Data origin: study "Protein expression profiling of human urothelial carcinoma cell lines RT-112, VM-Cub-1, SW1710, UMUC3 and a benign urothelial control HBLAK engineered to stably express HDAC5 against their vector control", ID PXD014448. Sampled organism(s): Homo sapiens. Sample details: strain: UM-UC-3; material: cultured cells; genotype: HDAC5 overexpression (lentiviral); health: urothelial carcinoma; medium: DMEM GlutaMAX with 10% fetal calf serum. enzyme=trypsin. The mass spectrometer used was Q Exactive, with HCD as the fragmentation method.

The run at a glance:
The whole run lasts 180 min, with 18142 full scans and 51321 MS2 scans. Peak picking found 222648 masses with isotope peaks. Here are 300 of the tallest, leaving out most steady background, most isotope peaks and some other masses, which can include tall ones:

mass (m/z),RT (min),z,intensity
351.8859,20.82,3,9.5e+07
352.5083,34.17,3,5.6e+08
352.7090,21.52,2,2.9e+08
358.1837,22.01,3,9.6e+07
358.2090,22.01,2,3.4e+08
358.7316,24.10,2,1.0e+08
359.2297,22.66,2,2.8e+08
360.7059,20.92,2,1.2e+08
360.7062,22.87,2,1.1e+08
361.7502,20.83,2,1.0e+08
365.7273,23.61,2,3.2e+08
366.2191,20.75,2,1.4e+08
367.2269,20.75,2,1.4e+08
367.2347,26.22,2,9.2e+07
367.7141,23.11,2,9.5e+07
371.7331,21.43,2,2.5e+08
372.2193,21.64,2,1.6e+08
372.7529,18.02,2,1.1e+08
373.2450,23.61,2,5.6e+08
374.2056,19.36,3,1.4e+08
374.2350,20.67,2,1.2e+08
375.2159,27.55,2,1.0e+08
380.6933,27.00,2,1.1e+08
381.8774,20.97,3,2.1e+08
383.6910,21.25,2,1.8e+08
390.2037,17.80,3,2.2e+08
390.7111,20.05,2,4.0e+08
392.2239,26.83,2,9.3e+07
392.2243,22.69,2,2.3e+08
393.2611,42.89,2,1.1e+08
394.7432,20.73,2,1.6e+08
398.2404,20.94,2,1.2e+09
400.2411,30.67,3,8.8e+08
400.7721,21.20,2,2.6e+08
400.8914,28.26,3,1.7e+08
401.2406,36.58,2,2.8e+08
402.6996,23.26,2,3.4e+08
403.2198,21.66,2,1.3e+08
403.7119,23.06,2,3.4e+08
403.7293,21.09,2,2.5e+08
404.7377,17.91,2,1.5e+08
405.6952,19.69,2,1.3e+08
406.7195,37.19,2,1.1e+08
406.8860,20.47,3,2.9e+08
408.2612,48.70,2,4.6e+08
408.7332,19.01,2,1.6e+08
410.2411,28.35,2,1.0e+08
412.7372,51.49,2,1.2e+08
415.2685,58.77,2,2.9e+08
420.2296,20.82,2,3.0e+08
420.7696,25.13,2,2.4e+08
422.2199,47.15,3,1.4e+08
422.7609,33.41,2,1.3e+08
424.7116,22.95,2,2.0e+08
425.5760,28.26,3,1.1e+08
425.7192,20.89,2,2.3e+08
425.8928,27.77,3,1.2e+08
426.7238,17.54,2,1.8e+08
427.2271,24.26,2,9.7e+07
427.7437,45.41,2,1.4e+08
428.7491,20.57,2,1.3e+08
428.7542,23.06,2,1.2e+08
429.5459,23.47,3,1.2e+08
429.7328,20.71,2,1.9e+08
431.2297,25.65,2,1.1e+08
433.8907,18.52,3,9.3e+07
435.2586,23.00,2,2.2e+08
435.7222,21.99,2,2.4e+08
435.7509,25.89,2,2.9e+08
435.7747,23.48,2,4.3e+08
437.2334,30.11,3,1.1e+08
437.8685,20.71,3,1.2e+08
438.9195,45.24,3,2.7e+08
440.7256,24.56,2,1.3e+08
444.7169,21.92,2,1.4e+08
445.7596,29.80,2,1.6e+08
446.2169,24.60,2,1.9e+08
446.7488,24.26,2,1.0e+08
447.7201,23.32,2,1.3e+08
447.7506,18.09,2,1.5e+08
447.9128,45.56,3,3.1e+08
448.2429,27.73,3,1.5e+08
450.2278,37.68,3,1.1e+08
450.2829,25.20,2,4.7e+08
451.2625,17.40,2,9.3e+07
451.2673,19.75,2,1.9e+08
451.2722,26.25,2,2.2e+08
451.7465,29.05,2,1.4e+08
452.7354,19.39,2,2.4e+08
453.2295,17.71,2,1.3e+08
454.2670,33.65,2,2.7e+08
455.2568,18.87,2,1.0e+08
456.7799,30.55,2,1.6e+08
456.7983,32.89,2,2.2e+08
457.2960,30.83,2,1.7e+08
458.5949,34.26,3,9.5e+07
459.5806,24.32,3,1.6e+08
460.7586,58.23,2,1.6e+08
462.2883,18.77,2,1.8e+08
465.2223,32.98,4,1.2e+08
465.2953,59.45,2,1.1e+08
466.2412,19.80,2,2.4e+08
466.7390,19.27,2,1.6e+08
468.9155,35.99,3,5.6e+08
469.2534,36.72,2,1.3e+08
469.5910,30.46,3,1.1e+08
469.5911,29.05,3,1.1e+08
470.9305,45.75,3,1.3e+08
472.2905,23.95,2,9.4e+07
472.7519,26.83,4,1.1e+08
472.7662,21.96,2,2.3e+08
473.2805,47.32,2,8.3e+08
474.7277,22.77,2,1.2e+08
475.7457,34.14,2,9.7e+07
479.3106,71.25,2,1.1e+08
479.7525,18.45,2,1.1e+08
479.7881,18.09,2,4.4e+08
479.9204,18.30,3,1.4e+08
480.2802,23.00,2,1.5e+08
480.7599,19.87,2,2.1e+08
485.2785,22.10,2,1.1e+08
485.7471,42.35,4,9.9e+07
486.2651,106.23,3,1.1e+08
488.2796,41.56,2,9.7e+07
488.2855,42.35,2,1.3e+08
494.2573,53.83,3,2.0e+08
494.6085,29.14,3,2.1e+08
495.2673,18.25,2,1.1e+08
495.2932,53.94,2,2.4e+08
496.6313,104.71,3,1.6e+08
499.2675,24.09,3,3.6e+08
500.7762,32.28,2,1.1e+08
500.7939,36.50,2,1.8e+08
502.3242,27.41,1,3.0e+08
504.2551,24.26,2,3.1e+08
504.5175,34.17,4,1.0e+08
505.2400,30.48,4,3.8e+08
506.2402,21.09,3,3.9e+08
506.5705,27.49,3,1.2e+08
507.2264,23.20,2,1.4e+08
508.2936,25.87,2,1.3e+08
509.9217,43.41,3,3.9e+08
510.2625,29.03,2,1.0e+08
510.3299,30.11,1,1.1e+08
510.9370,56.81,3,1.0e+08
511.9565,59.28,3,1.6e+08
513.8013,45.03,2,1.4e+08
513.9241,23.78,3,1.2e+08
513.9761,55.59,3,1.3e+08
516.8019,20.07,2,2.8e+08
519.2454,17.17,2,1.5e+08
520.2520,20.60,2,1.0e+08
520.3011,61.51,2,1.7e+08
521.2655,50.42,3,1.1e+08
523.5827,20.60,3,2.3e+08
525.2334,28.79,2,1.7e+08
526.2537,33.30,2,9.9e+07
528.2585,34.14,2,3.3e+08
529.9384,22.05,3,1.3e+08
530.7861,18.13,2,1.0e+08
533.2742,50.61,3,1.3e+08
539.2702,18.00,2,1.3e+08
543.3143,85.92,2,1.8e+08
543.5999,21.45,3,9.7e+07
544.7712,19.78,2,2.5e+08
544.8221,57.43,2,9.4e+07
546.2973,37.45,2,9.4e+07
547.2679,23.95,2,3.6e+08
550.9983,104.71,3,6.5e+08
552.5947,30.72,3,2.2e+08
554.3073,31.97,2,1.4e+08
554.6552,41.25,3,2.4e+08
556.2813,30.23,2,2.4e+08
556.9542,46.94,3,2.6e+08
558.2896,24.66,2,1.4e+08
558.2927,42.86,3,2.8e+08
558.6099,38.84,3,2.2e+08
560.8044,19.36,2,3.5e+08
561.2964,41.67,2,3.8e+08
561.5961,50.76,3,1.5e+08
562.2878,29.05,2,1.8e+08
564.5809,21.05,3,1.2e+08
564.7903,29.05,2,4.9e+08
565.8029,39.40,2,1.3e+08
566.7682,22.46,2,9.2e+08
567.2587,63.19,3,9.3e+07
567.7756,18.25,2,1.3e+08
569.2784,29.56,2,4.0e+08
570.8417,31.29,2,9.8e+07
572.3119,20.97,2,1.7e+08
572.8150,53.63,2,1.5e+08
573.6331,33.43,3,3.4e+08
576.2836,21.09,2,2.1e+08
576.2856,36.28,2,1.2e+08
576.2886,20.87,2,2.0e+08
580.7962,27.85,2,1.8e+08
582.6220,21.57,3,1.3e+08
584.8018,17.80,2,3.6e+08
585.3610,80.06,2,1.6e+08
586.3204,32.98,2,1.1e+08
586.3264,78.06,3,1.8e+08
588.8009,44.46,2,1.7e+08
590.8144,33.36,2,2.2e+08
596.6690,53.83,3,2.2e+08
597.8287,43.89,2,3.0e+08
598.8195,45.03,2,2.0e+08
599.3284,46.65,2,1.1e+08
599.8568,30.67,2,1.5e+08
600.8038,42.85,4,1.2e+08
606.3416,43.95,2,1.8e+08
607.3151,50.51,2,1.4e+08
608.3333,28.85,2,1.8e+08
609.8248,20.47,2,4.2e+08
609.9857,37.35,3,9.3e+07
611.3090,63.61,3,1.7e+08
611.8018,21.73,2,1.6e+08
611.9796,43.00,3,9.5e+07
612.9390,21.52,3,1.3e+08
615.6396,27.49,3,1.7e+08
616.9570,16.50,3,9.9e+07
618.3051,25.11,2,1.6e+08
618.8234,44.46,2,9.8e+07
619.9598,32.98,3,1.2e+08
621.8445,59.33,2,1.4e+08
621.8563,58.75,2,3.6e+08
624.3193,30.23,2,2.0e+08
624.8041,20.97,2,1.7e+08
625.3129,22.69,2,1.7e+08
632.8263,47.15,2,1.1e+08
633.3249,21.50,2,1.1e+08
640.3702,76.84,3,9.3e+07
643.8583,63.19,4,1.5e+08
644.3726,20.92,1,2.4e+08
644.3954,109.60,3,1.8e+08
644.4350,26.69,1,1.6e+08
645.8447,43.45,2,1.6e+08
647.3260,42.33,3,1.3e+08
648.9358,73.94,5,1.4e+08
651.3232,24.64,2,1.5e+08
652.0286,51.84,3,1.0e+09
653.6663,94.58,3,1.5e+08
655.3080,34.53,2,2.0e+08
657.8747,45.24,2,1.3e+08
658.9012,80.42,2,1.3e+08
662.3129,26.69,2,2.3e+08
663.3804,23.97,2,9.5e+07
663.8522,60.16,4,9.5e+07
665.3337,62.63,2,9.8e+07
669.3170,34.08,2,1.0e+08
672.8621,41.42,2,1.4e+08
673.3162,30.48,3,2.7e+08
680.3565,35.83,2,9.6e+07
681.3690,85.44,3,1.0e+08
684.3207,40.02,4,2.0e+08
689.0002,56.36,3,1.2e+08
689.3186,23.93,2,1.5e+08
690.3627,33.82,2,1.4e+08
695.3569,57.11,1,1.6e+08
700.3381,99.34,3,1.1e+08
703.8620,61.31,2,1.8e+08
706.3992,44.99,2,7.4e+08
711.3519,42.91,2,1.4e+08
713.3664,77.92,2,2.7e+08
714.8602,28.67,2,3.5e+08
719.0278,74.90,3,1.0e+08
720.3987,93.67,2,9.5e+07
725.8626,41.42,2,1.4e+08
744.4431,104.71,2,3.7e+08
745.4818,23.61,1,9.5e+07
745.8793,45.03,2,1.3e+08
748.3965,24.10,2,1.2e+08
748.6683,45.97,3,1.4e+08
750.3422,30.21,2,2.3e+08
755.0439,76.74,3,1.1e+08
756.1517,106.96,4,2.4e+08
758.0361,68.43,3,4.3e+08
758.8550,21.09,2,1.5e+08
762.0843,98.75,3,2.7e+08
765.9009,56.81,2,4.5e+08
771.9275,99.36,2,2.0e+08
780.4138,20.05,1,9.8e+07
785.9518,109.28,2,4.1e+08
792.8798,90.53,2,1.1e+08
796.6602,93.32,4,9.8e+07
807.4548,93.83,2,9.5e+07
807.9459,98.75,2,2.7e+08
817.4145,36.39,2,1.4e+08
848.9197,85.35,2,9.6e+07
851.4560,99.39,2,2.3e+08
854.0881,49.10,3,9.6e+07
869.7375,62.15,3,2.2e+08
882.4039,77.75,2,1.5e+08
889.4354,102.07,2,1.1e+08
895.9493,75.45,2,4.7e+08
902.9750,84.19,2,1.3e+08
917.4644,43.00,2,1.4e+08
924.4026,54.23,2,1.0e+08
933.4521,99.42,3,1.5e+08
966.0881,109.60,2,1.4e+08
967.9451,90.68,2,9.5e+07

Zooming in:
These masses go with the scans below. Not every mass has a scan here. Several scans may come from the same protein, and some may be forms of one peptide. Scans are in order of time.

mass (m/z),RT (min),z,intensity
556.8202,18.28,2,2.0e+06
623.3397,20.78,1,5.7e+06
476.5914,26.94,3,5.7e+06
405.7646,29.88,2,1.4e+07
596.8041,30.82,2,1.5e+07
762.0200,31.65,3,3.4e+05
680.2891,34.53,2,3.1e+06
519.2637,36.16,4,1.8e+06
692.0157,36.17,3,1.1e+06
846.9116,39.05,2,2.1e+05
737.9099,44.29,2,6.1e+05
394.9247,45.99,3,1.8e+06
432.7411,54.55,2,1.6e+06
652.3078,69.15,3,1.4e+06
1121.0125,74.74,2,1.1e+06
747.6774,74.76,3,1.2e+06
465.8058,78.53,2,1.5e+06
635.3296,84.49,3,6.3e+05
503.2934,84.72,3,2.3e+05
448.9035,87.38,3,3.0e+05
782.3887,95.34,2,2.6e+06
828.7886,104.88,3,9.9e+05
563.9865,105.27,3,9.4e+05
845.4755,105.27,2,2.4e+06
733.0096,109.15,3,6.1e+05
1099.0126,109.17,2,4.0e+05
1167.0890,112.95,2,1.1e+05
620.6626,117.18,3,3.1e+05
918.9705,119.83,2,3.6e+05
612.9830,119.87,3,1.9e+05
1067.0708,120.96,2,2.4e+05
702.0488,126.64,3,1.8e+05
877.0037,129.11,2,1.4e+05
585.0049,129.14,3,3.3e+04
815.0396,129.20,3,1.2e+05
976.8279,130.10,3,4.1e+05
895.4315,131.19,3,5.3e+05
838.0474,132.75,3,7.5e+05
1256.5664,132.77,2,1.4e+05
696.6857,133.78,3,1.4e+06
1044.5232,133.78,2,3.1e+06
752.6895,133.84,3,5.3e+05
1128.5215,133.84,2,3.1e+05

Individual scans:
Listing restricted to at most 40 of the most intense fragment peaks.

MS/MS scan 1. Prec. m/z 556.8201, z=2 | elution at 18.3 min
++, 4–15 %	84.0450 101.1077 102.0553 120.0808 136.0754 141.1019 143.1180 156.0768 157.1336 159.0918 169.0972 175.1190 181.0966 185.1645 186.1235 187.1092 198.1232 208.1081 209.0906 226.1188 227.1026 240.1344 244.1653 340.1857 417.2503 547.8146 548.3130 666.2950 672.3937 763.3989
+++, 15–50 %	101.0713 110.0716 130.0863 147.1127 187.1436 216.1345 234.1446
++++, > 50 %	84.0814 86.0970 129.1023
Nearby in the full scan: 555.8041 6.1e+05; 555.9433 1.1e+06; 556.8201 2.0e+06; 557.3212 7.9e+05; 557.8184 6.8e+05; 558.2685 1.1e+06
Marked peaks: imm. E-H2O = 84.0450 | imm. K-NH3 = 84.0814 | imm. L/I = 86.0970 | a1 = 101.0713 | imm. K = 101.1077 | imm. E = 102.0553 | y1-H2O = 129.1023 | y1-NH3 = 130.0863 | y1 = 147.1127 | a2 = 198.1232 | b2-H2O = 208.1081 | b2-NH3 = 209.0906 | y2-H2O = 216.1345 | b2 = 226.1188 | y2 = 234.1446 | internal-PEI = 340.1857 | prec-H2O++ = 547.8146 | prec-NH3++ = 548.3130 | y6 = 672.3937 | b7-NH3 = 763.3989
Plausible peptides: {"QPSKPEIVSK": 0.90}
Source protein: CD166 antigen (ALCAM, Q13740)

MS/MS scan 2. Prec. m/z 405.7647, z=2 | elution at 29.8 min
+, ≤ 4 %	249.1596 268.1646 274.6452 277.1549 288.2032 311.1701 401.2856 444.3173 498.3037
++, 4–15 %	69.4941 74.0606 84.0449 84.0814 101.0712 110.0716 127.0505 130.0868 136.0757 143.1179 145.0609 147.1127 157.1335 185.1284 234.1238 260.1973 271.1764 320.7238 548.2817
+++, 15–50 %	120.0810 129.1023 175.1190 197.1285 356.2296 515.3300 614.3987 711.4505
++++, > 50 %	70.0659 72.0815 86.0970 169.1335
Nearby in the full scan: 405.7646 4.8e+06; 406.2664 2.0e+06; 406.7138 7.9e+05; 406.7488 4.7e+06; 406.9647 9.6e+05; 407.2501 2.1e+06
Marked peaks: imm. P = 70.0659 | imm. V = 72.0815 | imm. L/I = 86.0970 | a2 = 169.1335 | y1 = 175.1190 | b2 = 197.1285 | y2-NH3 = 271.1764 | y2 = 288.2032 | internal-PVN = 311.1701 | y6++ = 356.2296 | y3 = 401.2856 | y4-NH3 = 498.3037 | y4 = 515.3300 | y5 = 614.3987 | y6 = 711.4505
Plausible peptides: {"VPVNLLR": 0.99}
Source protein: Cytoplasmic dynein 1 heavy chain 1 (DYNC1H1, Q14204)

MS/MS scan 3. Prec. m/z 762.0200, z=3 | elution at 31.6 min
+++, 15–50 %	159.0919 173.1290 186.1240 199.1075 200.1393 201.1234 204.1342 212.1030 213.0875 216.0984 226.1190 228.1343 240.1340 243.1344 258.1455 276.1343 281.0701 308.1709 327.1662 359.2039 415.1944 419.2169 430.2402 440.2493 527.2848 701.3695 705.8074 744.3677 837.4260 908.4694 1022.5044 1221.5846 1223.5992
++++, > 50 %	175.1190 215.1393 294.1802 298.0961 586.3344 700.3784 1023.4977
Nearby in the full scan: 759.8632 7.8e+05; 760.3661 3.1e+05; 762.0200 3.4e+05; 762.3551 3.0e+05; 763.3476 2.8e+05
Marked peaks: y1 = 175.1190 | internal-GVA = 228.1343 | b2 = 298.0961 | y3 = 359.2039 | y8++ = 419.2169 | y4 = 430.2402 | y6 = 586.3344 | y7 = 700.3784 | y8 = 837.4260 | y9 = 908.4694 | y10 = 1023.4977 | y12 = 1223.5992
Plausible peptides: {"C(cam)HDGTIEFTSIDAHNGVAPSR": 0.99}
Source protein: Serine/threonine-protein kinase VRK1 (VRK1, Q99986)

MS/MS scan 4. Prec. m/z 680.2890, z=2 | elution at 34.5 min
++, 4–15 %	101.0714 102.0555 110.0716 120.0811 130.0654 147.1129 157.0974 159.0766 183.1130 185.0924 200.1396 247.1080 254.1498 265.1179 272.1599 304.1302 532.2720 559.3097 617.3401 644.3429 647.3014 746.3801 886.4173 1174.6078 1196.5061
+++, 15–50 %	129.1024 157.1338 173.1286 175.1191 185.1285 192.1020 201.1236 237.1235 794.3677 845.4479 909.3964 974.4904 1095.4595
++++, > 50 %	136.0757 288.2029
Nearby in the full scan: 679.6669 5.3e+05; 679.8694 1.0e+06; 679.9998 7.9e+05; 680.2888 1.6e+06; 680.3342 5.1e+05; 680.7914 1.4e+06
Marked peaks: imm. E = 102.0555 | imm. F = 120.0811 | imm. Y = 136.0757 | internal-TG = 159.0766 | y1 = 175.1191 | a2 = 237.1235 | b2-H2O = 247.1080 | b2 = 265.1179 | y2 = 288.2029 | b3-H2O = 304.1302 | y4 = 532.2720 | y5 = 647.3014 | y6 = 794.3677 | y7 = 909.3964 | y9 = 1095.4595 | y10 = 1196.5061
Plausible peptides: {"YTGEDFDEDLR": 0.99}
Source protein: Cytoplasmic dynein 1 heavy chain 1 (DYNC1H1, Q14204)

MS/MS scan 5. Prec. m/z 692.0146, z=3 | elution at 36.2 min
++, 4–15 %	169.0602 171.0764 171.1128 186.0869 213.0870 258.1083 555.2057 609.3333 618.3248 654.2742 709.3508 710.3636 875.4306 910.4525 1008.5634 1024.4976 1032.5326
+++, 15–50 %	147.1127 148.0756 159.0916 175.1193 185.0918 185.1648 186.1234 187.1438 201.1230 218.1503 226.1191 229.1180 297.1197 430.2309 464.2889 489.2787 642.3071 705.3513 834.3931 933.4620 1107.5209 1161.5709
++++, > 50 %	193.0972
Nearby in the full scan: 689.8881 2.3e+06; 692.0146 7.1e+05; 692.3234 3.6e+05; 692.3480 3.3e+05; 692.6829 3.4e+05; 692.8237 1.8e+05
Marked peaks: y1 = 147.1127 | b2-H2O = 169.0602 | b3-H2O = 297.1197 | y4 = 489.2787 | b5-H2O = 555.2057 | y5 = 618.3248 | b6-H2O = 654.2742 | y6 = 705.3513 | y7 = 834.3931 | y8 = 933.4620 | b9-H2O = 1024.4976 | y9 = 1032.5326 | y10 = 1161.5709
Plausible peptides: {"EGQEEVLKEVVESEGERK": 0.90}
Source protein: SWI/SNF complex subunit SMARCC2 (SMARCC2, Q8TAQ2)

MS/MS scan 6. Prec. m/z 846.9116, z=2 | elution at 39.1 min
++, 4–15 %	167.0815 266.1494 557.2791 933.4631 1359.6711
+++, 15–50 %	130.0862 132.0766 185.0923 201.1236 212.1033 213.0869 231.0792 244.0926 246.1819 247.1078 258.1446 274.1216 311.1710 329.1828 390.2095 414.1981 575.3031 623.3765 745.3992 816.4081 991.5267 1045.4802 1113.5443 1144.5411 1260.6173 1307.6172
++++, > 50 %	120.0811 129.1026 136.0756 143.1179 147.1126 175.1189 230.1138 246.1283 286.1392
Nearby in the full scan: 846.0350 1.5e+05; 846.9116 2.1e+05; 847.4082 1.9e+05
Marked peaks: y1-H2O = 129.1026 | y1-NH3 = 130.0862 | imm. Y = 136.0756 | a1 = 143.1179 | y1 = 147.1126 | internal-GAD = 244.0926 | a2 = 258.1446 | b2 = 286.1392 | b3 = 414.1981 | y5 = 575.3031
Plausible peptides: {"(cam)-IDQYQGADAVGLEEK": 0.40, "something unlisted": 0.60}
Source protein: Thioredoxin-like protein 1 (TXNL1, O43396), if the peptide is right

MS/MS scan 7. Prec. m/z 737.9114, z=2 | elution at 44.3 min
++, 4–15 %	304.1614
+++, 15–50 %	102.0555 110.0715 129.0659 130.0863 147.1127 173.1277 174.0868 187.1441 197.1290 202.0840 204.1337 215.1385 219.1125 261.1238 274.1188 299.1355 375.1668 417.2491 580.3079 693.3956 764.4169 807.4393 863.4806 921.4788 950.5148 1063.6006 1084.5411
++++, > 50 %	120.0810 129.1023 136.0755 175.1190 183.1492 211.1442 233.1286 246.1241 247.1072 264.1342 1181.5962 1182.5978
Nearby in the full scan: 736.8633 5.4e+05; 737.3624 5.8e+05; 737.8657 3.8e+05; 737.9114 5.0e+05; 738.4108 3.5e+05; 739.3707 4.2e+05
Marked peaks: y1-H2O = 129.1023 | y1-NH3 = 130.0863 | y1 = 147.1127 | a2 = 174.0868 | b2 = 202.0840 | b3 = 299.1355 | b7-H2O = 693.3956 | y7 = 764.4169 | y8 = 863.4806 | y9 = 950.5148 | y10 = 1063.6006
Plausible peptides: {"NSPLLSVSSQTITK": 0.99}
Source protein: RING finger protein 214 (RNF214, Q8ND24)
Further peaks fit a co-eluting peptide: QYPYNNLYLER, charge 2, m/z 736.86; its peaks: y1 = 175.1190 | y2 = 304.1614 | y3 = 417.2491 | y4 = 580.3079 | y6 = 807.4393 | y7 = 921.4788 | y8 = 1084.5411 | y9 = 1181.5962

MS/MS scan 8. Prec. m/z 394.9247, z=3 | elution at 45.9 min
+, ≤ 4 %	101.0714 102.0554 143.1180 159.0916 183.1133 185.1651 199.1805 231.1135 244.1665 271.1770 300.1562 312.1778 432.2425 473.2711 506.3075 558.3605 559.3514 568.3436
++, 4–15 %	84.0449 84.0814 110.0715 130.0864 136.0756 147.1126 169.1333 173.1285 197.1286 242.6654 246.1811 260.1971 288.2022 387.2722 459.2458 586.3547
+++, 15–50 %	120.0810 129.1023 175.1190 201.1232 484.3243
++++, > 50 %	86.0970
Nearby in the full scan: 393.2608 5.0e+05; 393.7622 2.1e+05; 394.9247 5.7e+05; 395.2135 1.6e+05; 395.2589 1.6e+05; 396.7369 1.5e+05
Marked peaks: imm. K-NH3 = 84.0814 | imm. L/I = 86.0970 | internal-PV-CO = 169.1333 | internal-VT-CO = 173.1285 | y1 = 175.1190 | internal-VT-H2O = 183.1133 | internal-PV = 197.1286 | internal-VT = 201.1232 | y4++ = 242.6654 | y2-NH3 = 271.1770 | y2 = 288.2022 | y3 = 387.2722 | b5 = 473.2711 | y4 = 484.3243 | a6 = 558.3605 | b6-H2O = 568.3436 | b6 = 586.3547
Plausible peptides: {"KGVTSILPVLR": 0.99}
Source protein: Stalled ribosome sensor GCN1 (GCN1, Q92616)

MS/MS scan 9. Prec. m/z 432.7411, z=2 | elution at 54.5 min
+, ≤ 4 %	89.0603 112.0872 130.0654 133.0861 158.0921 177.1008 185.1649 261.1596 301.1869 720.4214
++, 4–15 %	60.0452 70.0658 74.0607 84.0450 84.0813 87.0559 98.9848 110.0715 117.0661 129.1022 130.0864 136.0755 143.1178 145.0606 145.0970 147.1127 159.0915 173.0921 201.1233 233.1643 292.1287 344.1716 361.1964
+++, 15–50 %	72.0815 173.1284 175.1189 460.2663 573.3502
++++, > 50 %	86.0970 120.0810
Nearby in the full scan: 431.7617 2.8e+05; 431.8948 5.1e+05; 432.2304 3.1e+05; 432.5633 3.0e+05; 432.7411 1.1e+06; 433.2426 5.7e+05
Marked peaks: a1 = 60.0452 | imm. V = 72.0815 | imm. L/I = 86.0970 | imm. R-NH3 = 112.0872 | a2 = 117.0661 | imm. F = 120.0810 | b2 = 145.0606 | y1-NH3 = 158.0921 | imm. W = 159.0915 | y1 = 175.1189 | internal-FL-CO = 233.1643 | internal-FL = 261.1596 | b3 = 292.1287 | y2-NH3 = 344.1716 | y2 = 361.1964 | y3 = 460.2663 | y4 = 573.3502 | y5 = 720.4214
Plausible peptides: {"SGFLVWR": 0.99}
Source protein: E3 ubiquitin-protein ligase UHRF1 (UHRF1, Q96T88) (or a close relative)

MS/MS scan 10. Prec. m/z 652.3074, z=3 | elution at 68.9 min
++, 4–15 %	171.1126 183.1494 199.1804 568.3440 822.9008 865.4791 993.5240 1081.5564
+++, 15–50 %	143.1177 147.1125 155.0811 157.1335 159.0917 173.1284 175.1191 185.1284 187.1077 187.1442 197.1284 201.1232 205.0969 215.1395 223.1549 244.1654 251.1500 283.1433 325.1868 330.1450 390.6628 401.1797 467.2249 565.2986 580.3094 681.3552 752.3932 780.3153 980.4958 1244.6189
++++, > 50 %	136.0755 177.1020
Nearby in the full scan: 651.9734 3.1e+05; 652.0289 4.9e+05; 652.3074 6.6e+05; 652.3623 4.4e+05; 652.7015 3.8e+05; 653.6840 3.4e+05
Marked peaks: imm. Y = 136.0755 | y1 = 175.1191 | b4 = 401.1797 | y3 = 467.2249 | y4 = 580.3094 | y5 = 681.3552 | y6 = 752.3932 | y7 = 865.4791 | y8 = 980.4958 | y9 = 1081.5564 | y10 = 1244.6189
Plausible peptides: {"(ac)-GFPGYM(ox)YTDLATIYER": 0.45, "something unlisted": 0.55}
Source protein: V-type proton ATPase subunit B, brain isoform (ATP6V1B2, P21281) (or a close relative), if the peptide is right

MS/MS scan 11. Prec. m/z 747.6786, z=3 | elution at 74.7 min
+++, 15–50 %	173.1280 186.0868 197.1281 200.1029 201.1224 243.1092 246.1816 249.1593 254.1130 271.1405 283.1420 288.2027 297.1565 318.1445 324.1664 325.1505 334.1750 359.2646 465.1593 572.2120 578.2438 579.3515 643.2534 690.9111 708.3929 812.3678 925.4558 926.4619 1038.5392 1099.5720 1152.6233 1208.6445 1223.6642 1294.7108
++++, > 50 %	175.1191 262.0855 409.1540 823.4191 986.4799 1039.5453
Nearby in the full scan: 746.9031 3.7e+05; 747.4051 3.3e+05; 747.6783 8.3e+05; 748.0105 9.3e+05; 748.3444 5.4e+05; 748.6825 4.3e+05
Marked peaks: internal-QGG = 243.1092 | y2 = 246.1816 | b2 = 262.0855 | internal-GYL = 334.1750 | y3 = 359.2646 | b3 = 409.1540 | internal-YDEG = 465.1593 | b4 = 572.2120 | y5 = 579.3515 | b5 = 643.2534 | y6 = 708.3929 | y7 = 823.4191 | y8 = 986.4799 | y9 = 1099.5720
Plausible peptides: {"TC(cam)FYAEQGGQIYDEGYLVK": 0.99}
Source protein: Alanine--tRNA ligase, cytoplasmic (AARS1, P49588)

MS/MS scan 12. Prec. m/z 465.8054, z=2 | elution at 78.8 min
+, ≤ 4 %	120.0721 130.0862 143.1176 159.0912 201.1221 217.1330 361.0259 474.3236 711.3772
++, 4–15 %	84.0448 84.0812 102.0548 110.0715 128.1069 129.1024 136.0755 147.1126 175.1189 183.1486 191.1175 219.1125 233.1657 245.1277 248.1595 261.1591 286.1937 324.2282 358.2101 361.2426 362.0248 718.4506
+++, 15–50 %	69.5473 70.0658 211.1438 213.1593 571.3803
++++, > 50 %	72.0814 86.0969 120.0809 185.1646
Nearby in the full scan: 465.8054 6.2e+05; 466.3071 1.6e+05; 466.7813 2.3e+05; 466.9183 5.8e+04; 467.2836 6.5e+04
Marked peaks: imm. P = 70.0658 | imm. V = 72.0814 | imm. K-NH3 = 84.0812 | imm. L/I = 86.0969 | imm. F = 120.0809 | y1-H2O = 129.1024 | y1-NH3 = 130.0862 | y1 = 147.1126 | internal-PL-CO = 183.1486 | a2 = 185.1646 | internal-PL = 211.1438 | b2 = 213.1593 | internal-FP-CO = 217.1330 | internal-LF-CO = 233.1657 | internal-FP = 245.1277 | y2 = 248.1595 | internal-LF = 261.1591 | y5++ = 286.1937 | internal-PLL = 324.2282 | internal-LFP = 358.2101 | y3 = 361.2426 | y4 = 474.3236 | y5 = 571.3803 | y6 = 718.4506
Plausible peptides: {"VLFPLLTK": 0.99}
Source protein: Golgi-specific brefeldin A-resistance guanine nucleotide exchange factor 1 (GBF1, Q92538)

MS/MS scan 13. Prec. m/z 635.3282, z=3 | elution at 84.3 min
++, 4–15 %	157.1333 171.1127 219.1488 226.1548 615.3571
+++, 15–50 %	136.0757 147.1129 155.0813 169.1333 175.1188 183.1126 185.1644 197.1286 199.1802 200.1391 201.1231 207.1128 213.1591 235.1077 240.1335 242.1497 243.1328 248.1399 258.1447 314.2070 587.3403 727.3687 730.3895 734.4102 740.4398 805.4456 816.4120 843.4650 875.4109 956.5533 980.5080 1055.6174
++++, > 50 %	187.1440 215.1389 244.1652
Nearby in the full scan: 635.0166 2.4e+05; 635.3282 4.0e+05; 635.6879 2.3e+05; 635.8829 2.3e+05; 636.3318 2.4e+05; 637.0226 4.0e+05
Marked peaks: y1 = 175.1188 | b2 = 242.1497 | y7 = 875.4109
Plausible peptides: {"LQVLVEEAFGC(cam)QLQNR": 0.60, "something unlisted": 0.40}
Source protein: Nondiscriminating glutamyl-tRNA synthetase EARS2, mitochondrial (EARS2, Q5JPH6), if the peptide is right

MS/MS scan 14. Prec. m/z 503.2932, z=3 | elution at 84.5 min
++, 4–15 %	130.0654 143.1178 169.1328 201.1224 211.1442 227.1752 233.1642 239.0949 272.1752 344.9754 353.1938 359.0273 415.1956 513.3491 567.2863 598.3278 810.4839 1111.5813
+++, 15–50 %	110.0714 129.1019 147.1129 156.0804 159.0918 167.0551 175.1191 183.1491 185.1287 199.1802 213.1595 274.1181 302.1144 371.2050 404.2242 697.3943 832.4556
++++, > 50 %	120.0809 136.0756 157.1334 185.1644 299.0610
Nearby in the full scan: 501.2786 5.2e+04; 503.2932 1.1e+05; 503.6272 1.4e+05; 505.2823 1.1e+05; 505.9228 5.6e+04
Marked peaks: imm. H = 110.0714 | y1-H2O = 129.1019 | y1 = 147.1129 | a2 = 157.1334 | imm. W = 159.0918 | b2 = 185.1287 | y3-H2O = 353.1938 | y3 = 371.2050 | y10+++ = 404.2242 | internal-DWL = 415.1956 | y5 = 598.3278 | y6 = 697.3943 | y7 = 810.4839 | y9 = 1111.5813
Plausible peptides: {"AILVDWLVQVHSK": 0.99}
Source protein: G2/mitotic-specific cyclin-B2 (CCNB2, O95067)

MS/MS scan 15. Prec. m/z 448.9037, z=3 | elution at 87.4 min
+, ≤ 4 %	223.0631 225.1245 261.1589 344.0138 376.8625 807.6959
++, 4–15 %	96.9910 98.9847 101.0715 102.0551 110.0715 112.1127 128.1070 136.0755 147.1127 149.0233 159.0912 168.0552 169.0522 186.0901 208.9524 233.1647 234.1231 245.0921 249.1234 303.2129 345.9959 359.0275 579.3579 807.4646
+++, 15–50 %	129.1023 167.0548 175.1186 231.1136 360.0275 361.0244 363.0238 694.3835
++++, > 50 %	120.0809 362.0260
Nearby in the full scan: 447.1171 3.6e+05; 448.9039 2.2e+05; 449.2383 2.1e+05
Marked peaks: a1 = 102.0551 | imm. F = 120.0809 | imm. Y = 136.0755 | y1 = 175.1186 | a2 = 249.1234 | y2 = 303.2129 | y4 = 579.3579 | y5 = 694.3835 | y6 = 807.4646
Plausible peptides: {"EFNFLDYLKR": 0.99}
Source protein: Protein timeless homolog (TIMELESS, Q9UNS1)

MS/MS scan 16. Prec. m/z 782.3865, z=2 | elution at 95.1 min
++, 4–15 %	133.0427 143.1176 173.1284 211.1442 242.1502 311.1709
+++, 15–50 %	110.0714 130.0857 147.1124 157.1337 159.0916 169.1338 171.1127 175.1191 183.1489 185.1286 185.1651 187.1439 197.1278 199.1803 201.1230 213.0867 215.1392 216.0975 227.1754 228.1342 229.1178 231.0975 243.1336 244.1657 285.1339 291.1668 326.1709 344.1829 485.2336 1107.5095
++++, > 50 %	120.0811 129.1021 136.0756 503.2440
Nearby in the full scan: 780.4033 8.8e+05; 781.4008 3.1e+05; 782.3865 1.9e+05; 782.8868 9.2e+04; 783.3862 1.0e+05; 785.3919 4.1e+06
Marked peaks: imm. F = 120.0811 | y1-H2O = 129.1021 | y1-NH3 = 130.0857 | y1 = 147.1124 | internal-IA-CO = 157.1337 | imm. W = 159.0916 | internal-IA = 185.1286 | internal-TI-CO = 187.1439 | internal-TI-H2O = 197.1278 | internal-II-CO = 199.1803 | b2-H2O = 213.0867 | internal-TI = 215.1392 | internal-II = 227.1754 | b2 = 231.0975 | y3 = 291.1668 | b3-H2O = 326.1709 | b3 = 344.1829 | y5-H2O = 485.2336 | y5 = 503.2440 | y10 = 1107.5095
Plausible peptides: {"ETIIAFAWEPN(deam)GSK": 0.75, "something unlisted": 0.25}
Source protein: Eukaryotic translation initiation factor 3 subunit B (EIF3B, P55884), if the peptide is right

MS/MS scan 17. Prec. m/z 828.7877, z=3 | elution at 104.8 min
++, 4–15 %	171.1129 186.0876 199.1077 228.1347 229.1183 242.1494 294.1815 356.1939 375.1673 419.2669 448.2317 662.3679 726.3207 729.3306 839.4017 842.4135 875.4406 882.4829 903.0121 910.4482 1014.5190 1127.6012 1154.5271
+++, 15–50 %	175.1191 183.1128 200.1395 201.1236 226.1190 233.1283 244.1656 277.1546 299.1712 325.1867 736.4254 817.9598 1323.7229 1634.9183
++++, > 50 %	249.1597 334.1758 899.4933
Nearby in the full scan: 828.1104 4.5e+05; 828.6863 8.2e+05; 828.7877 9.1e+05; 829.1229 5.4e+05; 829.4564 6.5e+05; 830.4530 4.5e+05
Marked peaks: b1 = 171.1129 | y1 = 175.1191 | internal-GIQ = 299.1712 | b2 = 334.1758 | internal-GIQG = 356.1939 | b8-NH3 = 882.4829 | b8 = 899.4933 | y9 = 1014.5190 | y10 = 1127.6012
Plausible peptides: {"(cam)-LYGIQGIPTLIMLDPQGEVITR": 0.15, "LYGIQGIPTLIM(cam)LDPQGEVITR": 0.10, "something unlisted": 0.75}
Localization is not certain.
Source protein: Nucleoredoxin (NXN, Q6DKJ4), if the peptide is right

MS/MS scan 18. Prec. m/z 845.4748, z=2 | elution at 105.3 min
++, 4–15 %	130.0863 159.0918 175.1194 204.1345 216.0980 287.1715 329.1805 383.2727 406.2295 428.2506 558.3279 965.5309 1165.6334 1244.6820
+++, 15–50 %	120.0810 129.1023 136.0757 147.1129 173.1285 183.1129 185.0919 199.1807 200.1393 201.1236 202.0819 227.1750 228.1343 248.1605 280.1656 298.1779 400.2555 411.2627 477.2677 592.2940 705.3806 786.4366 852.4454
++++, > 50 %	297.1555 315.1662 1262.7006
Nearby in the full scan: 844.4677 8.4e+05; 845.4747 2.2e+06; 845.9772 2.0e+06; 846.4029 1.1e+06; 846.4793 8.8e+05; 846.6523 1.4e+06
Marked peaks: imm. F = 120.0810 | y1-H2O = 129.1023 | y1-NH3 = 130.0863 | y1 = 147.1129 | a2 = 173.1285 | b2-H2O = 183.1129 | internal-PS = 185.0919 | internal-LI-CO = 199.1807 | internal-NI-CO = 200.1393 | b2 = 201.1236 | internal-SN = 202.0819 | y2 = 204.1345 | internal-LI = 227.1750 | internal-NI = 228.1343 | internal-IPS-H2O = 280.1656 | a3 = 287.1715 | b3-H2O = 297.1555 | internal-IPS = 298.1779 | b3 = 315.1662 | a4 = 400.2555 | y4 = 406.2295 | internal-IPSL = 411.2627 | b4 = 428.2506 | y5 = 477.2677 | internal-PSLIF = 558.3279 | y6 = 592.2940 | y7 = 705.3806 | y8 = 852.4454 | y9 = 965.5309 | y12-H2O = 1244.6820 | y12 = 1262.7006
Plausible peptides: {"ISNIPSLIFLDATTGK": 0.99}
Source protein: Nucleoredoxin (NXN, Q6DKJ4)

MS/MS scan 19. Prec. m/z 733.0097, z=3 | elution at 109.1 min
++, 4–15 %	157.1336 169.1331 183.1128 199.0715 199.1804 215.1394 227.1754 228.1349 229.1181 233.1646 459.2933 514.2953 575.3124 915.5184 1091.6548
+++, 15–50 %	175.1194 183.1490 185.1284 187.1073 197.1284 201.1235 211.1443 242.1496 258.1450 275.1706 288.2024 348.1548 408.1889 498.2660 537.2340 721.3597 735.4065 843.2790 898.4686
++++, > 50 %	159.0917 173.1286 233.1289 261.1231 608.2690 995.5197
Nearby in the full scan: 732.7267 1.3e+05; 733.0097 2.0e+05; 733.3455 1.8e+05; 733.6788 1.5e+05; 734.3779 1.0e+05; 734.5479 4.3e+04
Marked peaks: y2-NH3 = 258.1450 | y2 = 275.1706 | internal-FEA = 348.1548 | y4 = 459.2933 | y8++ = 498.2660 | internal-PYFE = 537.2340 | internal-PYFEA = 608.2690 | internal-PYFEAI = 721.3597 | y6 = 735.4065 | b7 = 843.2790 | y7 = 898.4686 | y8 = 995.5197
Plausible peptides: {"M(ox)SNYDTDLFVPYFEAIQK": 0.90}
Source protein: Alanine--tRNA ligase, cytoplasmic (AARS1, P49588)

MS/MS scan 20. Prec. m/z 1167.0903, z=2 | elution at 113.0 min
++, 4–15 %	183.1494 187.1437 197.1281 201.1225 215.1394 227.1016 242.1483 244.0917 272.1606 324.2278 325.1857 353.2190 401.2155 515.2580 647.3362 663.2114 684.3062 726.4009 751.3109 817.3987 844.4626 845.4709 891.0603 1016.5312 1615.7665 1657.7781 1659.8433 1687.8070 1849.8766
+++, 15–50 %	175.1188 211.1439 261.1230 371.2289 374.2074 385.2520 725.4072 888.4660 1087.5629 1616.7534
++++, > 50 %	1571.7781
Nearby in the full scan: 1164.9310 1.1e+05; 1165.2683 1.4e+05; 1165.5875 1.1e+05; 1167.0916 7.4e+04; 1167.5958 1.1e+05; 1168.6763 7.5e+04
Marked peaks: y1 = 175.1188 | internal-PL-CO = 183.1494 | a2 = 187.1437 | b2-H2O = 197.1281 | internal-PL = 211.1439 | b2 = 215.1394 | internal-YP = 261.1230 | internal-TIG = 272.1606 | internal-TIGV = 371.2289 | y6 = 725.4072 | y7 = 888.4660 | y8 = 1016.5312 | y9 = 1087.5629 | y13 = 1571.7781 | b15-H2O = 1687.8070 | y15 = 1849.8766
Plausible peptides: {"ITIGVYDPC(cam)NLAQYPGWPLR": 0.90}
Source protein: Ubiquitin-like modifier-activating enzyme ATG7 (ATG7, O95352)

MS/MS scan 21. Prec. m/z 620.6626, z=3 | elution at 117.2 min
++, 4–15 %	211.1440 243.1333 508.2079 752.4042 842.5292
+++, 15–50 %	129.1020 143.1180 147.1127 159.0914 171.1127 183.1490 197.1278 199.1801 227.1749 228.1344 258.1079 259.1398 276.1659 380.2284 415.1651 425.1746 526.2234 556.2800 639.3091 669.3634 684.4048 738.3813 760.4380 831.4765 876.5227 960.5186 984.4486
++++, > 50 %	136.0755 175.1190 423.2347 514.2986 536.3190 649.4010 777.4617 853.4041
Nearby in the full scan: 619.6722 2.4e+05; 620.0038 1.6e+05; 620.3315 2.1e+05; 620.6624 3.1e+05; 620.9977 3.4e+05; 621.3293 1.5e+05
Marked peaks: y1 = 175.1190 | internal-LL-CO = 199.1801 | internal-LL = 227.1749 | internal-VQ = 228.1344 | y2-NH3 = 259.1398 | y2 = 276.1659 | y6-H2O++ = 380.2284 | y3 = 423.2347 | b4 = 425.1746 | b5-H2O = 508.2079 | b5 = 526.2234 | y4 = 536.3190 | b6 = 639.3091 | y5 = 649.4010 | b7 = 738.3813 | y6-NH3 = 760.4380 | y6 = 777.4617 | b8 = 853.4041 | y7 = 876.5227 | b9 = 984.4486
Plausible peptides: {"SAEHTLVDMVQLLFTR": 0.99}
Source protein: Golgi-specific brefeldin A-resistance guanine nucleotide exchange factor 1 (GBF1, Q92538)

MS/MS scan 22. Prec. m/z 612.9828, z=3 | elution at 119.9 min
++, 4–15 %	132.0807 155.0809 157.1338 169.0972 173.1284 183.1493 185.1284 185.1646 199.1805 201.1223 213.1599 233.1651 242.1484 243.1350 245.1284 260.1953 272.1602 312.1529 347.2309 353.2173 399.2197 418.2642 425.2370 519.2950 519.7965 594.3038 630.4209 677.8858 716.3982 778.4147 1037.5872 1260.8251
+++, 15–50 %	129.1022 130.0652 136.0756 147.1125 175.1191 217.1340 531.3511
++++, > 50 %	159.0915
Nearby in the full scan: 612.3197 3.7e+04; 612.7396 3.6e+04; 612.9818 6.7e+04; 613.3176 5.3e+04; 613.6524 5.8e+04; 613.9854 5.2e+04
Marked peaks: y1-H2O = 129.1022 | imm. Y = 136.0756 | y1 = 147.1125 | internal-LA-CO = 157.1338 | imm. W = 159.0915 | a2 = 183.1493 | internal-LA = 185.1284 | internal-VL-CO = 185.1646 | y4-NH3++ = 201.1223 | internal-VL = 213.1599 | y2 = 260.1953 | internal-LAS = 272.1602 | internal-PDV = 312.1529 | y3 = 347.2309 | y4 = 418.2642 | b4 = 425.2370 | y5 = 531.3511 | y6 = 630.4209
Plausible peptides: {"LPDVC(cam)YSWWVLASLK": 0.99}
Source protein: Geranylgeranyl transferase type-2 subunit beta (RABGGTB, P53611)

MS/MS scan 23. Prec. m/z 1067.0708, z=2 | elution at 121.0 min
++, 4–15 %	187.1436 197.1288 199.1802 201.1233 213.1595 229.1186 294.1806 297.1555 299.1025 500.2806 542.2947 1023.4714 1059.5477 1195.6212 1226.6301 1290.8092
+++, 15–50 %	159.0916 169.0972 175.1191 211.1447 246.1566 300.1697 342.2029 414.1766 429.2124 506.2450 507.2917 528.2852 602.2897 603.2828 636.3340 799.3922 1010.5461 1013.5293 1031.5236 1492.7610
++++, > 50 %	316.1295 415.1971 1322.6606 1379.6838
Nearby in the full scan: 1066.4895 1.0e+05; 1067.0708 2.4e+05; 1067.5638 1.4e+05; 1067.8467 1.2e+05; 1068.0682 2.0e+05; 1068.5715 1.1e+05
Marked peaks: imm. W = 159.0916 | internal-EV-CO = 201.1233 | internal-VL = 213.1595 | internal-EV = 229.1186 | y2 = 294.1806 | b2 = 316.1295 | internal-EVL = 342.2029 | b3 = 415.1971 | y5 = 507.2917 | b4 = 528.2852 | y6 = 636.3340 | y7 = 799.3922 | y9 = 1013.5293 | y12 = 1322.6606 | y13 = 1379.6838 | y14 = 1492.7610
Plausible peptides: {"WEVLIIGPPDTLYEGGVFK": 0.99}
Source protein: Ubiquitin-conjugating enzyme E2 G1 (UBE2G1, P62253)

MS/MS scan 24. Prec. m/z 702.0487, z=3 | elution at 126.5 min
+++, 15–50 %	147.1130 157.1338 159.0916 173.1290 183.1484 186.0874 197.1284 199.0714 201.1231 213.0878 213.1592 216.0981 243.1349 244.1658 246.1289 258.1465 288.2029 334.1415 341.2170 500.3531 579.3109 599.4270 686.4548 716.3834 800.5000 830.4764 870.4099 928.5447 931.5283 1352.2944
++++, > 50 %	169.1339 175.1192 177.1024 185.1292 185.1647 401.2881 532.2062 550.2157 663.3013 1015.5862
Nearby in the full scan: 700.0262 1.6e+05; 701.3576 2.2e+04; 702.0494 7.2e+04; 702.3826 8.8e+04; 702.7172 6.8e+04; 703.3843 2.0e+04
Marked peaks: internal-AI-CO = 157.1338 | internal-IS-CO = 173.1290 | y1 = 175.1192 | a1 = 177.1024 | internal-AI = 185.1292 | internal-VI-CO = 185.1647 | internal-IS = 201.1231 | internal-VI = 213.1592 | internal-SQ = 216.0981 | internal-EI = 243.1349 | y2 = 288.2029 | b2 = 334.1415 | y3 = 401.2881 | y4 = 500.3531 | b4-H2O = 532.2062 | b4 = 550.2157 | y5 = 599.4270 | b5 = 663.3013 | y6 = 686.4548 | y7 = 800.5000 | y8 = 928.5447 | y9 = 1015.5862
Plausible peptides: {"(cam)-FESEILEAISQNSVVIIR": 0.75, "something unlisted": 0.25}
Source protein: ATP-dependent RNA helicase A (DHX9, Q08211), if the peptide is right

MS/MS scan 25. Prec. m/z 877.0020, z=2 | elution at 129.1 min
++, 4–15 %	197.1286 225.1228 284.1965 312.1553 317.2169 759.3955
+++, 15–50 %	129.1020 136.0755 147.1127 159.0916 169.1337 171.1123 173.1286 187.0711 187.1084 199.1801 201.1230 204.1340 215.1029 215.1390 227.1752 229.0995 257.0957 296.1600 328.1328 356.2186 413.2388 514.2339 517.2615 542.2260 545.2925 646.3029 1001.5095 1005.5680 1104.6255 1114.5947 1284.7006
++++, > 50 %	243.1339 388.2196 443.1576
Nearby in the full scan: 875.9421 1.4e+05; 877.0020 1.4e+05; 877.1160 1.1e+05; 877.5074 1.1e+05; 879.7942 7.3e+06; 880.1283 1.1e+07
Marked peaks: y1-H2O = 129.1020 | y1 = 147.1127 | internal-LG = 171.1123 | y2-NH3 = 187.1084 | internal-LL-CO = 199.1801 | y2 = 204.1340 | a2 = 215.1390 | b2-H2O = 225.1228 | internal-LL = 227.1752 | b2 = 243.1339 | internal-LLG = 284.1965 | b3 = 356.2186 | y4 = 388.2196 | internal-GLLE = 413.2388 | y5 = 517.2615 | y6 = 646.3029 | y7 = 759.3955 | y9 = 1001.5095 | y10 = 1114.5947 | y12 = 1284.7006
Plausible peptides: {"ELLLGLLELIEEPSGK": 0.99}
Source protein: Glomulin (GLMN, Q92990)

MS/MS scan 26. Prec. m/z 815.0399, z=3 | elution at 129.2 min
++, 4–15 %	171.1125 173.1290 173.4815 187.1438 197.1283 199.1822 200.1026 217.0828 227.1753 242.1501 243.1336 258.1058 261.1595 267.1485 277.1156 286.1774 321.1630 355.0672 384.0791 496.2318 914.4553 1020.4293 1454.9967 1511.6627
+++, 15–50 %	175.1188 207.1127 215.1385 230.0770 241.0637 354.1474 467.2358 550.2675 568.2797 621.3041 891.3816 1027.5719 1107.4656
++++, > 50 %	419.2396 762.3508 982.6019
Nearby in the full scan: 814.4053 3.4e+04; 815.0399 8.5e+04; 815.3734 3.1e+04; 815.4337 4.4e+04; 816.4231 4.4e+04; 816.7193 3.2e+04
Marked peaks: y1 = 175.1188 | internal-LTA = 286.1774 | y3 = 419.2396 | y7 = 762.3508 | y8 = 891.3816 | y9 = 1020.4293 | y10 = 1107.4656
Plausible peptides: {"C(cam)PLLTAQFFEQSEEGGNDPFR picked at isotope +1": 0.85, "something unlisted": 0.15}
Source protein: Glomulin (GLMN, Q92990)

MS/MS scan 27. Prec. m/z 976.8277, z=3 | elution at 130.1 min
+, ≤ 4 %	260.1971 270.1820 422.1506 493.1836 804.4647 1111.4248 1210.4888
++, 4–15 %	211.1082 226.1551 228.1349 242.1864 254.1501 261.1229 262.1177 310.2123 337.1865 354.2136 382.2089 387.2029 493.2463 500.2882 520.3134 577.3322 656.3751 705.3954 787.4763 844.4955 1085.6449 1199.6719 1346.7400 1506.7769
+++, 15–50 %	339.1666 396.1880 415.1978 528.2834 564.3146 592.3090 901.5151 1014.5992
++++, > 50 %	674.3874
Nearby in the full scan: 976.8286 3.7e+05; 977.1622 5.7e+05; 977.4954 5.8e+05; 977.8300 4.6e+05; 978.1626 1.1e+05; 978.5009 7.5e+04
Marked peaks: b2 = 211.1082 | internal-VQ = 228.1349 | y2-H2O = 242.1864 | internal-GPV = 254.1501 | y2 = 260.1971 | internal-PY = 261.1229 | internal-FN = 262.1177 | internal-PVL = 310.2123 | b3 = 339.1666 | internal-VQGP = 382.2089 | b4 = 396.1880 | internal-PGPY = 415.1978 | internal-C(cam)FN = 422.1506 | internal-C(cam)FNA = 493.1836 | b5 = 493.2463 | y4 = 520.3134 | internal-PGPYI = 528.2834 | a6 = 564.3146 | y5 = 577.3322 | b6 = 592.3090 | y6 = 674.3874 | b7 = 705.3954 | y7 = 787.4763 | b8 = 804.4647 | y8 = 844.4955 | y9 = 901.5151 | y10 = 1014.5992 | y11 = 1085.6449 | y12 = 1199.6719 | y13 = 1346.7400 | y14 = 1506.7769
Plausible peptides: {"(pyro)-QVQGPVLVEDTC(cam)LC(cam)FNALGGLPGPYIK": 0.99}
Source protein: Inosine triphosphate pyrophosphatase (ITPA, Q9BY32)

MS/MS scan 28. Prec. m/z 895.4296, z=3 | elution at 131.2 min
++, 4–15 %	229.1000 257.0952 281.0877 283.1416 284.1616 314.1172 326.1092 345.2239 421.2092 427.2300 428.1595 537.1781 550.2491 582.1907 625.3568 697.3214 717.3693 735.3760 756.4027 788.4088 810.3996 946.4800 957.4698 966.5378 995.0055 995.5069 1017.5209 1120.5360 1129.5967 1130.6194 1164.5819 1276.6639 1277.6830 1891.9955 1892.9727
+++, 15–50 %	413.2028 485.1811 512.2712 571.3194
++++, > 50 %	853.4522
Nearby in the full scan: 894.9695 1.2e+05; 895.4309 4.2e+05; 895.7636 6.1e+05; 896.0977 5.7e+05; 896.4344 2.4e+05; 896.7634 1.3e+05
Marked peaks: a2 = 229.1000 | b2 = 257.0952 | internal-PGQ = 283.1416 | b3 = 314.1172 | y3 = 345.2239 | internal-PPPE = 421.2092 | y8++ = 427.2300 | b4 = 428.1595 | b5 = 485.1811 | internal-PPPEE = 550.2491 | y5 = 571.3194 | b6-NH3 = 582.1907 | internal-PPPEEF = 697.3214 | y7 = 756.4027 | y8 = 853.4522 | y16++ = 946.4800 | y9 = 966.5378 | y17++ = 995.0055 | y17++ isotope = 995.5069 | y10 = 1129.5967 | y11 = 1276.6639
Plausible peptides: {"C(pyrocam)LGNGNPPPEEFLFYLPGQPEGIR": 0.75, "something unlisted": 0.25}
Source protein: CD166 antigen (ALCAM, Q13740), if the peptide is right

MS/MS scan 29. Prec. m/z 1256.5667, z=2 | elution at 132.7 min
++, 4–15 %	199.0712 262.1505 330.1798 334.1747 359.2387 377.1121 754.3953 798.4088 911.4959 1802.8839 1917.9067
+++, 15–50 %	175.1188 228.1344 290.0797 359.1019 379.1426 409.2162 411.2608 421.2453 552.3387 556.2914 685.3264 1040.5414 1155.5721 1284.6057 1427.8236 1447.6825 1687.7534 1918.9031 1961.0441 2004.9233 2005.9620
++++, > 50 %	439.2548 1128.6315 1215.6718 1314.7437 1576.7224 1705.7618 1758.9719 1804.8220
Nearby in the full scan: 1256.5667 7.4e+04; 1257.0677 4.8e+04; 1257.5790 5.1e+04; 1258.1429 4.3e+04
Marked peaks: y1 = 175.1188 | y2 = 262.1505 | internal-C(cam)E = 290.0797 | internal-C(cam)ES-H2O = 359.1019 | internal-C(cam)ES = 377.1121 | b3 = 379.1426 | y3 = 409.2162 | y4 = 556.2914 | y5 = 685.3264 | y6 = 798.4088 | y7 = 911.4959 | y8 = 1040.5414 | y9 = 1155.5721 | y10 = 1284.6057 | y11 = 1447.6825 | y12 = 1576.7224 | y13-H2O = 1687.7534 | y13 = 1705.7618 | y14 = 1804.8220 | y15 = 1917.9067 | y16 = 2004.9233
Plausible peptides: {"FAC(cam)ESIVEEYEDELIEFFSR": 0.99}
Source protein: Protein canopy homolog 2 (CNPY2, Q9Y2B0)

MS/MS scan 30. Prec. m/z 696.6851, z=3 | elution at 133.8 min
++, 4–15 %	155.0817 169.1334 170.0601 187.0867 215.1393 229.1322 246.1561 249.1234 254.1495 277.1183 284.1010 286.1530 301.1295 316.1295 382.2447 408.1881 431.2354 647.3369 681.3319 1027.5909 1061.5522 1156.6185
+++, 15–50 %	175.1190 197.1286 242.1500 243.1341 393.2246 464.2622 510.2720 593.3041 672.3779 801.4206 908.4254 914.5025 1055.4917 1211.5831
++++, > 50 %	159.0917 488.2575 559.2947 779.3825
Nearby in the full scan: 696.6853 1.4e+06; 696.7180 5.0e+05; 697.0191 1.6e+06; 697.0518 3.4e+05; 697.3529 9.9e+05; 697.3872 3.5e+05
Marked peaks: internal-GP = 155.0817 | imm. W = 159.0917 | y1 = 175.1190 | a2 = 197.1286 | y2-NH3 = 229.1322 | y2 = 246.1561 | internal-FE-CO = 249.1234 | internal-GPV = 254.1495 | internal-FE = 277.1183 | internal-VW = 286.1530 | internal-WN = 301.1295 | internal-EW = 316.1295 | y3 = 393.2246 | y4 = 464.2622 | b4 = 510.2720 | y5 = 593.3041 | b6 = 681.3319 | y6 = 779.3825 | y7 = 908.4254 | y8 = 1055.4917 | y10 = 1211.5831
Plausible peptides: {"(pyro)-QIVWNGPVGVFEWEAFAR": 0.99}
Source protein: Phosphoglycerate kinase 1 (PGK1, P00558)

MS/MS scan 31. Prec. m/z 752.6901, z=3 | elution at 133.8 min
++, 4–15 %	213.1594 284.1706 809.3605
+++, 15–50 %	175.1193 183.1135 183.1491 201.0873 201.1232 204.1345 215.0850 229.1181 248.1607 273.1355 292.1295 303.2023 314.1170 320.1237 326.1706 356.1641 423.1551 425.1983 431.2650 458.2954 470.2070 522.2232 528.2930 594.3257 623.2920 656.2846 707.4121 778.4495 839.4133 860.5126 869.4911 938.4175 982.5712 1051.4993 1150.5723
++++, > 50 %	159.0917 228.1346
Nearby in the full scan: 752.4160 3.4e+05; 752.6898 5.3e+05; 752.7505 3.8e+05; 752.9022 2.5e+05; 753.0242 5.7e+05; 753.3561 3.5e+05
Marked peaks: imm. W = 159.0917 | y2 = 204.1345 | a2 = 215.0850 | y3 = 303.2023 | internal-FGD = 320.1237 | b3 = 356.1641 | y4 = 431.2650 | b4 = 470.2070 | y5 = 594.3257 | b5 = 656.2846 | y6 = 707.4121 | y7 = 778.4495
Plausible peptides: {"C(pyrocam)VLNWFGDWSTEALYQVGK": 0.70, "something unlisted": 0.30}
Source protein: Cytoplasmic dynein 1 heavy chain 1 (DYNC1H1, Q14204), if the peptide is right

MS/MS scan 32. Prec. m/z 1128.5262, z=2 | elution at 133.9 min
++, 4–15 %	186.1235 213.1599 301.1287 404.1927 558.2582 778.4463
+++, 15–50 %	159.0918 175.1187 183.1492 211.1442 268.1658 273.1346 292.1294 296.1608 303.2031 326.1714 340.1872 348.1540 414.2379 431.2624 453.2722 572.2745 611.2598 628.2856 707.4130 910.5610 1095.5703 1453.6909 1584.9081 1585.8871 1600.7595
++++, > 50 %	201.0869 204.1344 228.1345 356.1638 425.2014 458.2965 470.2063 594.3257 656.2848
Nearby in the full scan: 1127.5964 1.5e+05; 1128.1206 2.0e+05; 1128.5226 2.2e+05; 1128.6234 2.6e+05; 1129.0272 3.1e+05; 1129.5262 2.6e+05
Marked peaks: imm. W = 159.0918 | y2-H2O = 186.1235 | y2 = 204.1344 | y3 = 303.2031 | b3 = 356.1638 | y4-NH3 = 414.2379 | y4 = 431.2624 | b4 = 470.2063 | y5 = 594.3257 | b5 = 656.2848 | y6 = 707.4130 | y7 = 778.4463 | y10 = 1095.5703 | y13 = 1453.6909 | y14 = 1600.7595
Plausible peptides: {"C(pyrocam)VLNWFGDWSTEALYQVGK": 0.70, "something unlisted": 0.30}
Source protein: Cytoplasmic dynein 1 heavy chain 1 (DYNC1H1, Q14204), if the peptide is right

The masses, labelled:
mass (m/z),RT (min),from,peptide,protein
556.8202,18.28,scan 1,QPSKPEIVSK,ALCAM
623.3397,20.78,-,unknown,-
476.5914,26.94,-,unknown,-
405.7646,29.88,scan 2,VPVNLLR,DYNC1H1
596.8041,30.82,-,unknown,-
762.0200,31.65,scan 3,C(cam)HDGTIEFTSIDAHNGVAPSR,VRK1
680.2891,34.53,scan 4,YTGEDFDEDLR,DYNC1H1
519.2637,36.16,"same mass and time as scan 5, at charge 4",EGQEEVLKEVVESEGERK,SMARCC2
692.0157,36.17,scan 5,EGQEEVLKEVVESEGERK,SMARCC2
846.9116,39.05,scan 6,(cam)-IDQYQGADAVGLEEK (only a guess),"TXNL1, if the peptide is right"
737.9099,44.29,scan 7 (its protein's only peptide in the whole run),NSPLLSVSSQTITK,RNF214 (rests on one peptide)
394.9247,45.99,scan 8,KGVTSILPVLR,GCN1
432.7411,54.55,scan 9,SGFLVWR,UHRF1 (or a close relative)
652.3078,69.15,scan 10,(ac)-GFPGYM(ox)YTDLATIYER (only a guess),"ATP6V1B2 (or a close relative), if the peptide is right"
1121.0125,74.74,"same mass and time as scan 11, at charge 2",TC(cam)FYAEQGGQIYDEGYLVK,AARS1
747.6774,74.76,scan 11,TC(cam)FYAEQGGQIYDEGYLVK,AARS1
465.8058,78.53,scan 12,VLFPLLTK,GBF1
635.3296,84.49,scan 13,LQVLVEEAFGC(cam)QLQNR (uncertain),"EARS2, if the peptide is right"
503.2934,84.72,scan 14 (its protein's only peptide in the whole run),AILVDWLVQVHSK,CCNB2 (rests on one peptide)
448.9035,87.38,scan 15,EFNFLDYLKR,TIMELESS
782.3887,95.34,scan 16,ETIIAFAWEPN(deam)GSK (uncertain),"EIF3B, if the peptide is right"
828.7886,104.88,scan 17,(cam)-LYGIQGIPTLIMLDPQGEVITR (only a guess),"NXN, if the peptide is right"
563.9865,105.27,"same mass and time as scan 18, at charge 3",ISNIPSLIFLDATTGK,NXN
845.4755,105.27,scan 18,ISNIPSLIFLDATTGK,NXN
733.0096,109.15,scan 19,M(ox)SNYDTDLFVPYFEAIQK,AARS1
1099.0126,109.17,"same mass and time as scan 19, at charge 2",M(ox)SNYDTDLFVPYFEAIQK,AARS1
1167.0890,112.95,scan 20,ITIGVYDPC(cam)NLAQYPGWPLR,ATG7
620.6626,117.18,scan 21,SAEHTLVDMVQLLFTR,GBF1
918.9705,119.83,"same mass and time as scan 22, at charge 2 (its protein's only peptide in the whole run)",LPDVC(cam)YSWWVLASLK,RABGGTB (rests on one peptide)
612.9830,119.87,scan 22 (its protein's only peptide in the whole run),LPDVC(cam)YSWWVLASLK,RABGGTB (rests on one peptide)
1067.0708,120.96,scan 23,WEVLIIGPPDTLYEGGVFK,UBE2G1
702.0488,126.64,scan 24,(cam)-FESEILEAISQNSVVIIR (uncertain),"DHX9, if the peptide is right"
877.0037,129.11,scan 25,ELLLGLLELIEEPSGK,GLMN
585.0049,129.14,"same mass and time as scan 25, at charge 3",ELLLGLLELIEEPSGK,GLMN
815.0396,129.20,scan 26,C(cam)PLLTAQFFEQSEEGGNDPFR picked at isotope +1,GLMN
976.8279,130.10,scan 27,(pyro)-QVQGPVLVEDTC(cam)LC(cam)FNALGGLPGPYIK,ITPA
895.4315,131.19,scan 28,C(pyrocam)LGNGNPPPEEFLFYLPGQPEGIR (uncertain),"ALCAM, if the peptide is right"
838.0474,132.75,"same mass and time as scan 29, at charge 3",FAC(cam)ESIVEEYEDELIEFFSR,CNPY2
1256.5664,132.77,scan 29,FAC(cam)ESIVEEYEDELIEFFSR,CNPY2
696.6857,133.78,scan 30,(pyro)-QIVWNGPVGVFEWEAFAR,PGK1
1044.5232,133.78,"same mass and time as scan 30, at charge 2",(pyro)-QIVWNGPVGVFEWEAFAR,PGK1
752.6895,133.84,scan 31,C(pyrocam)VLNWFGDWSTEALYQVGK (uncertain),"DYNC1H1, if the peptide is right"
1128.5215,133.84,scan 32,C(pyrocam)VLNWFGDWSTEALYQVGK (uncertain),"DYNC1H1, if the peptide is right"

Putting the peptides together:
- Scans 2 and 4: 2 peptides of Cytoplasmic dynein 1 heavy chain 1 (DYNC1H1, Q14204). These scans cover residues 2967-2977 and 4134-4140 of its 4646 residues. Scans 31 and 32 may belong here too.
- Scans 11 and 19: 2 peptides of Alanine--tRNA ligase, cytoplasmic (AARS1, P49588). These scans cover residues 255-272 and 532-550 of its 968 residues.
- Scans 12 and 21: 2 peptides of Golgi-specific brefeldin A-resistance guanine nucleotide exchange factor 1 (GBF1, Q92538). These scans cover residues 180-195 and 1593-1600 of its 1860 residues.
- Scans 25 and 26: 2 peptides of Glomulin (GLMN, Q92990). These scans cover residues 101-116 and 218-238 of its 594 residues.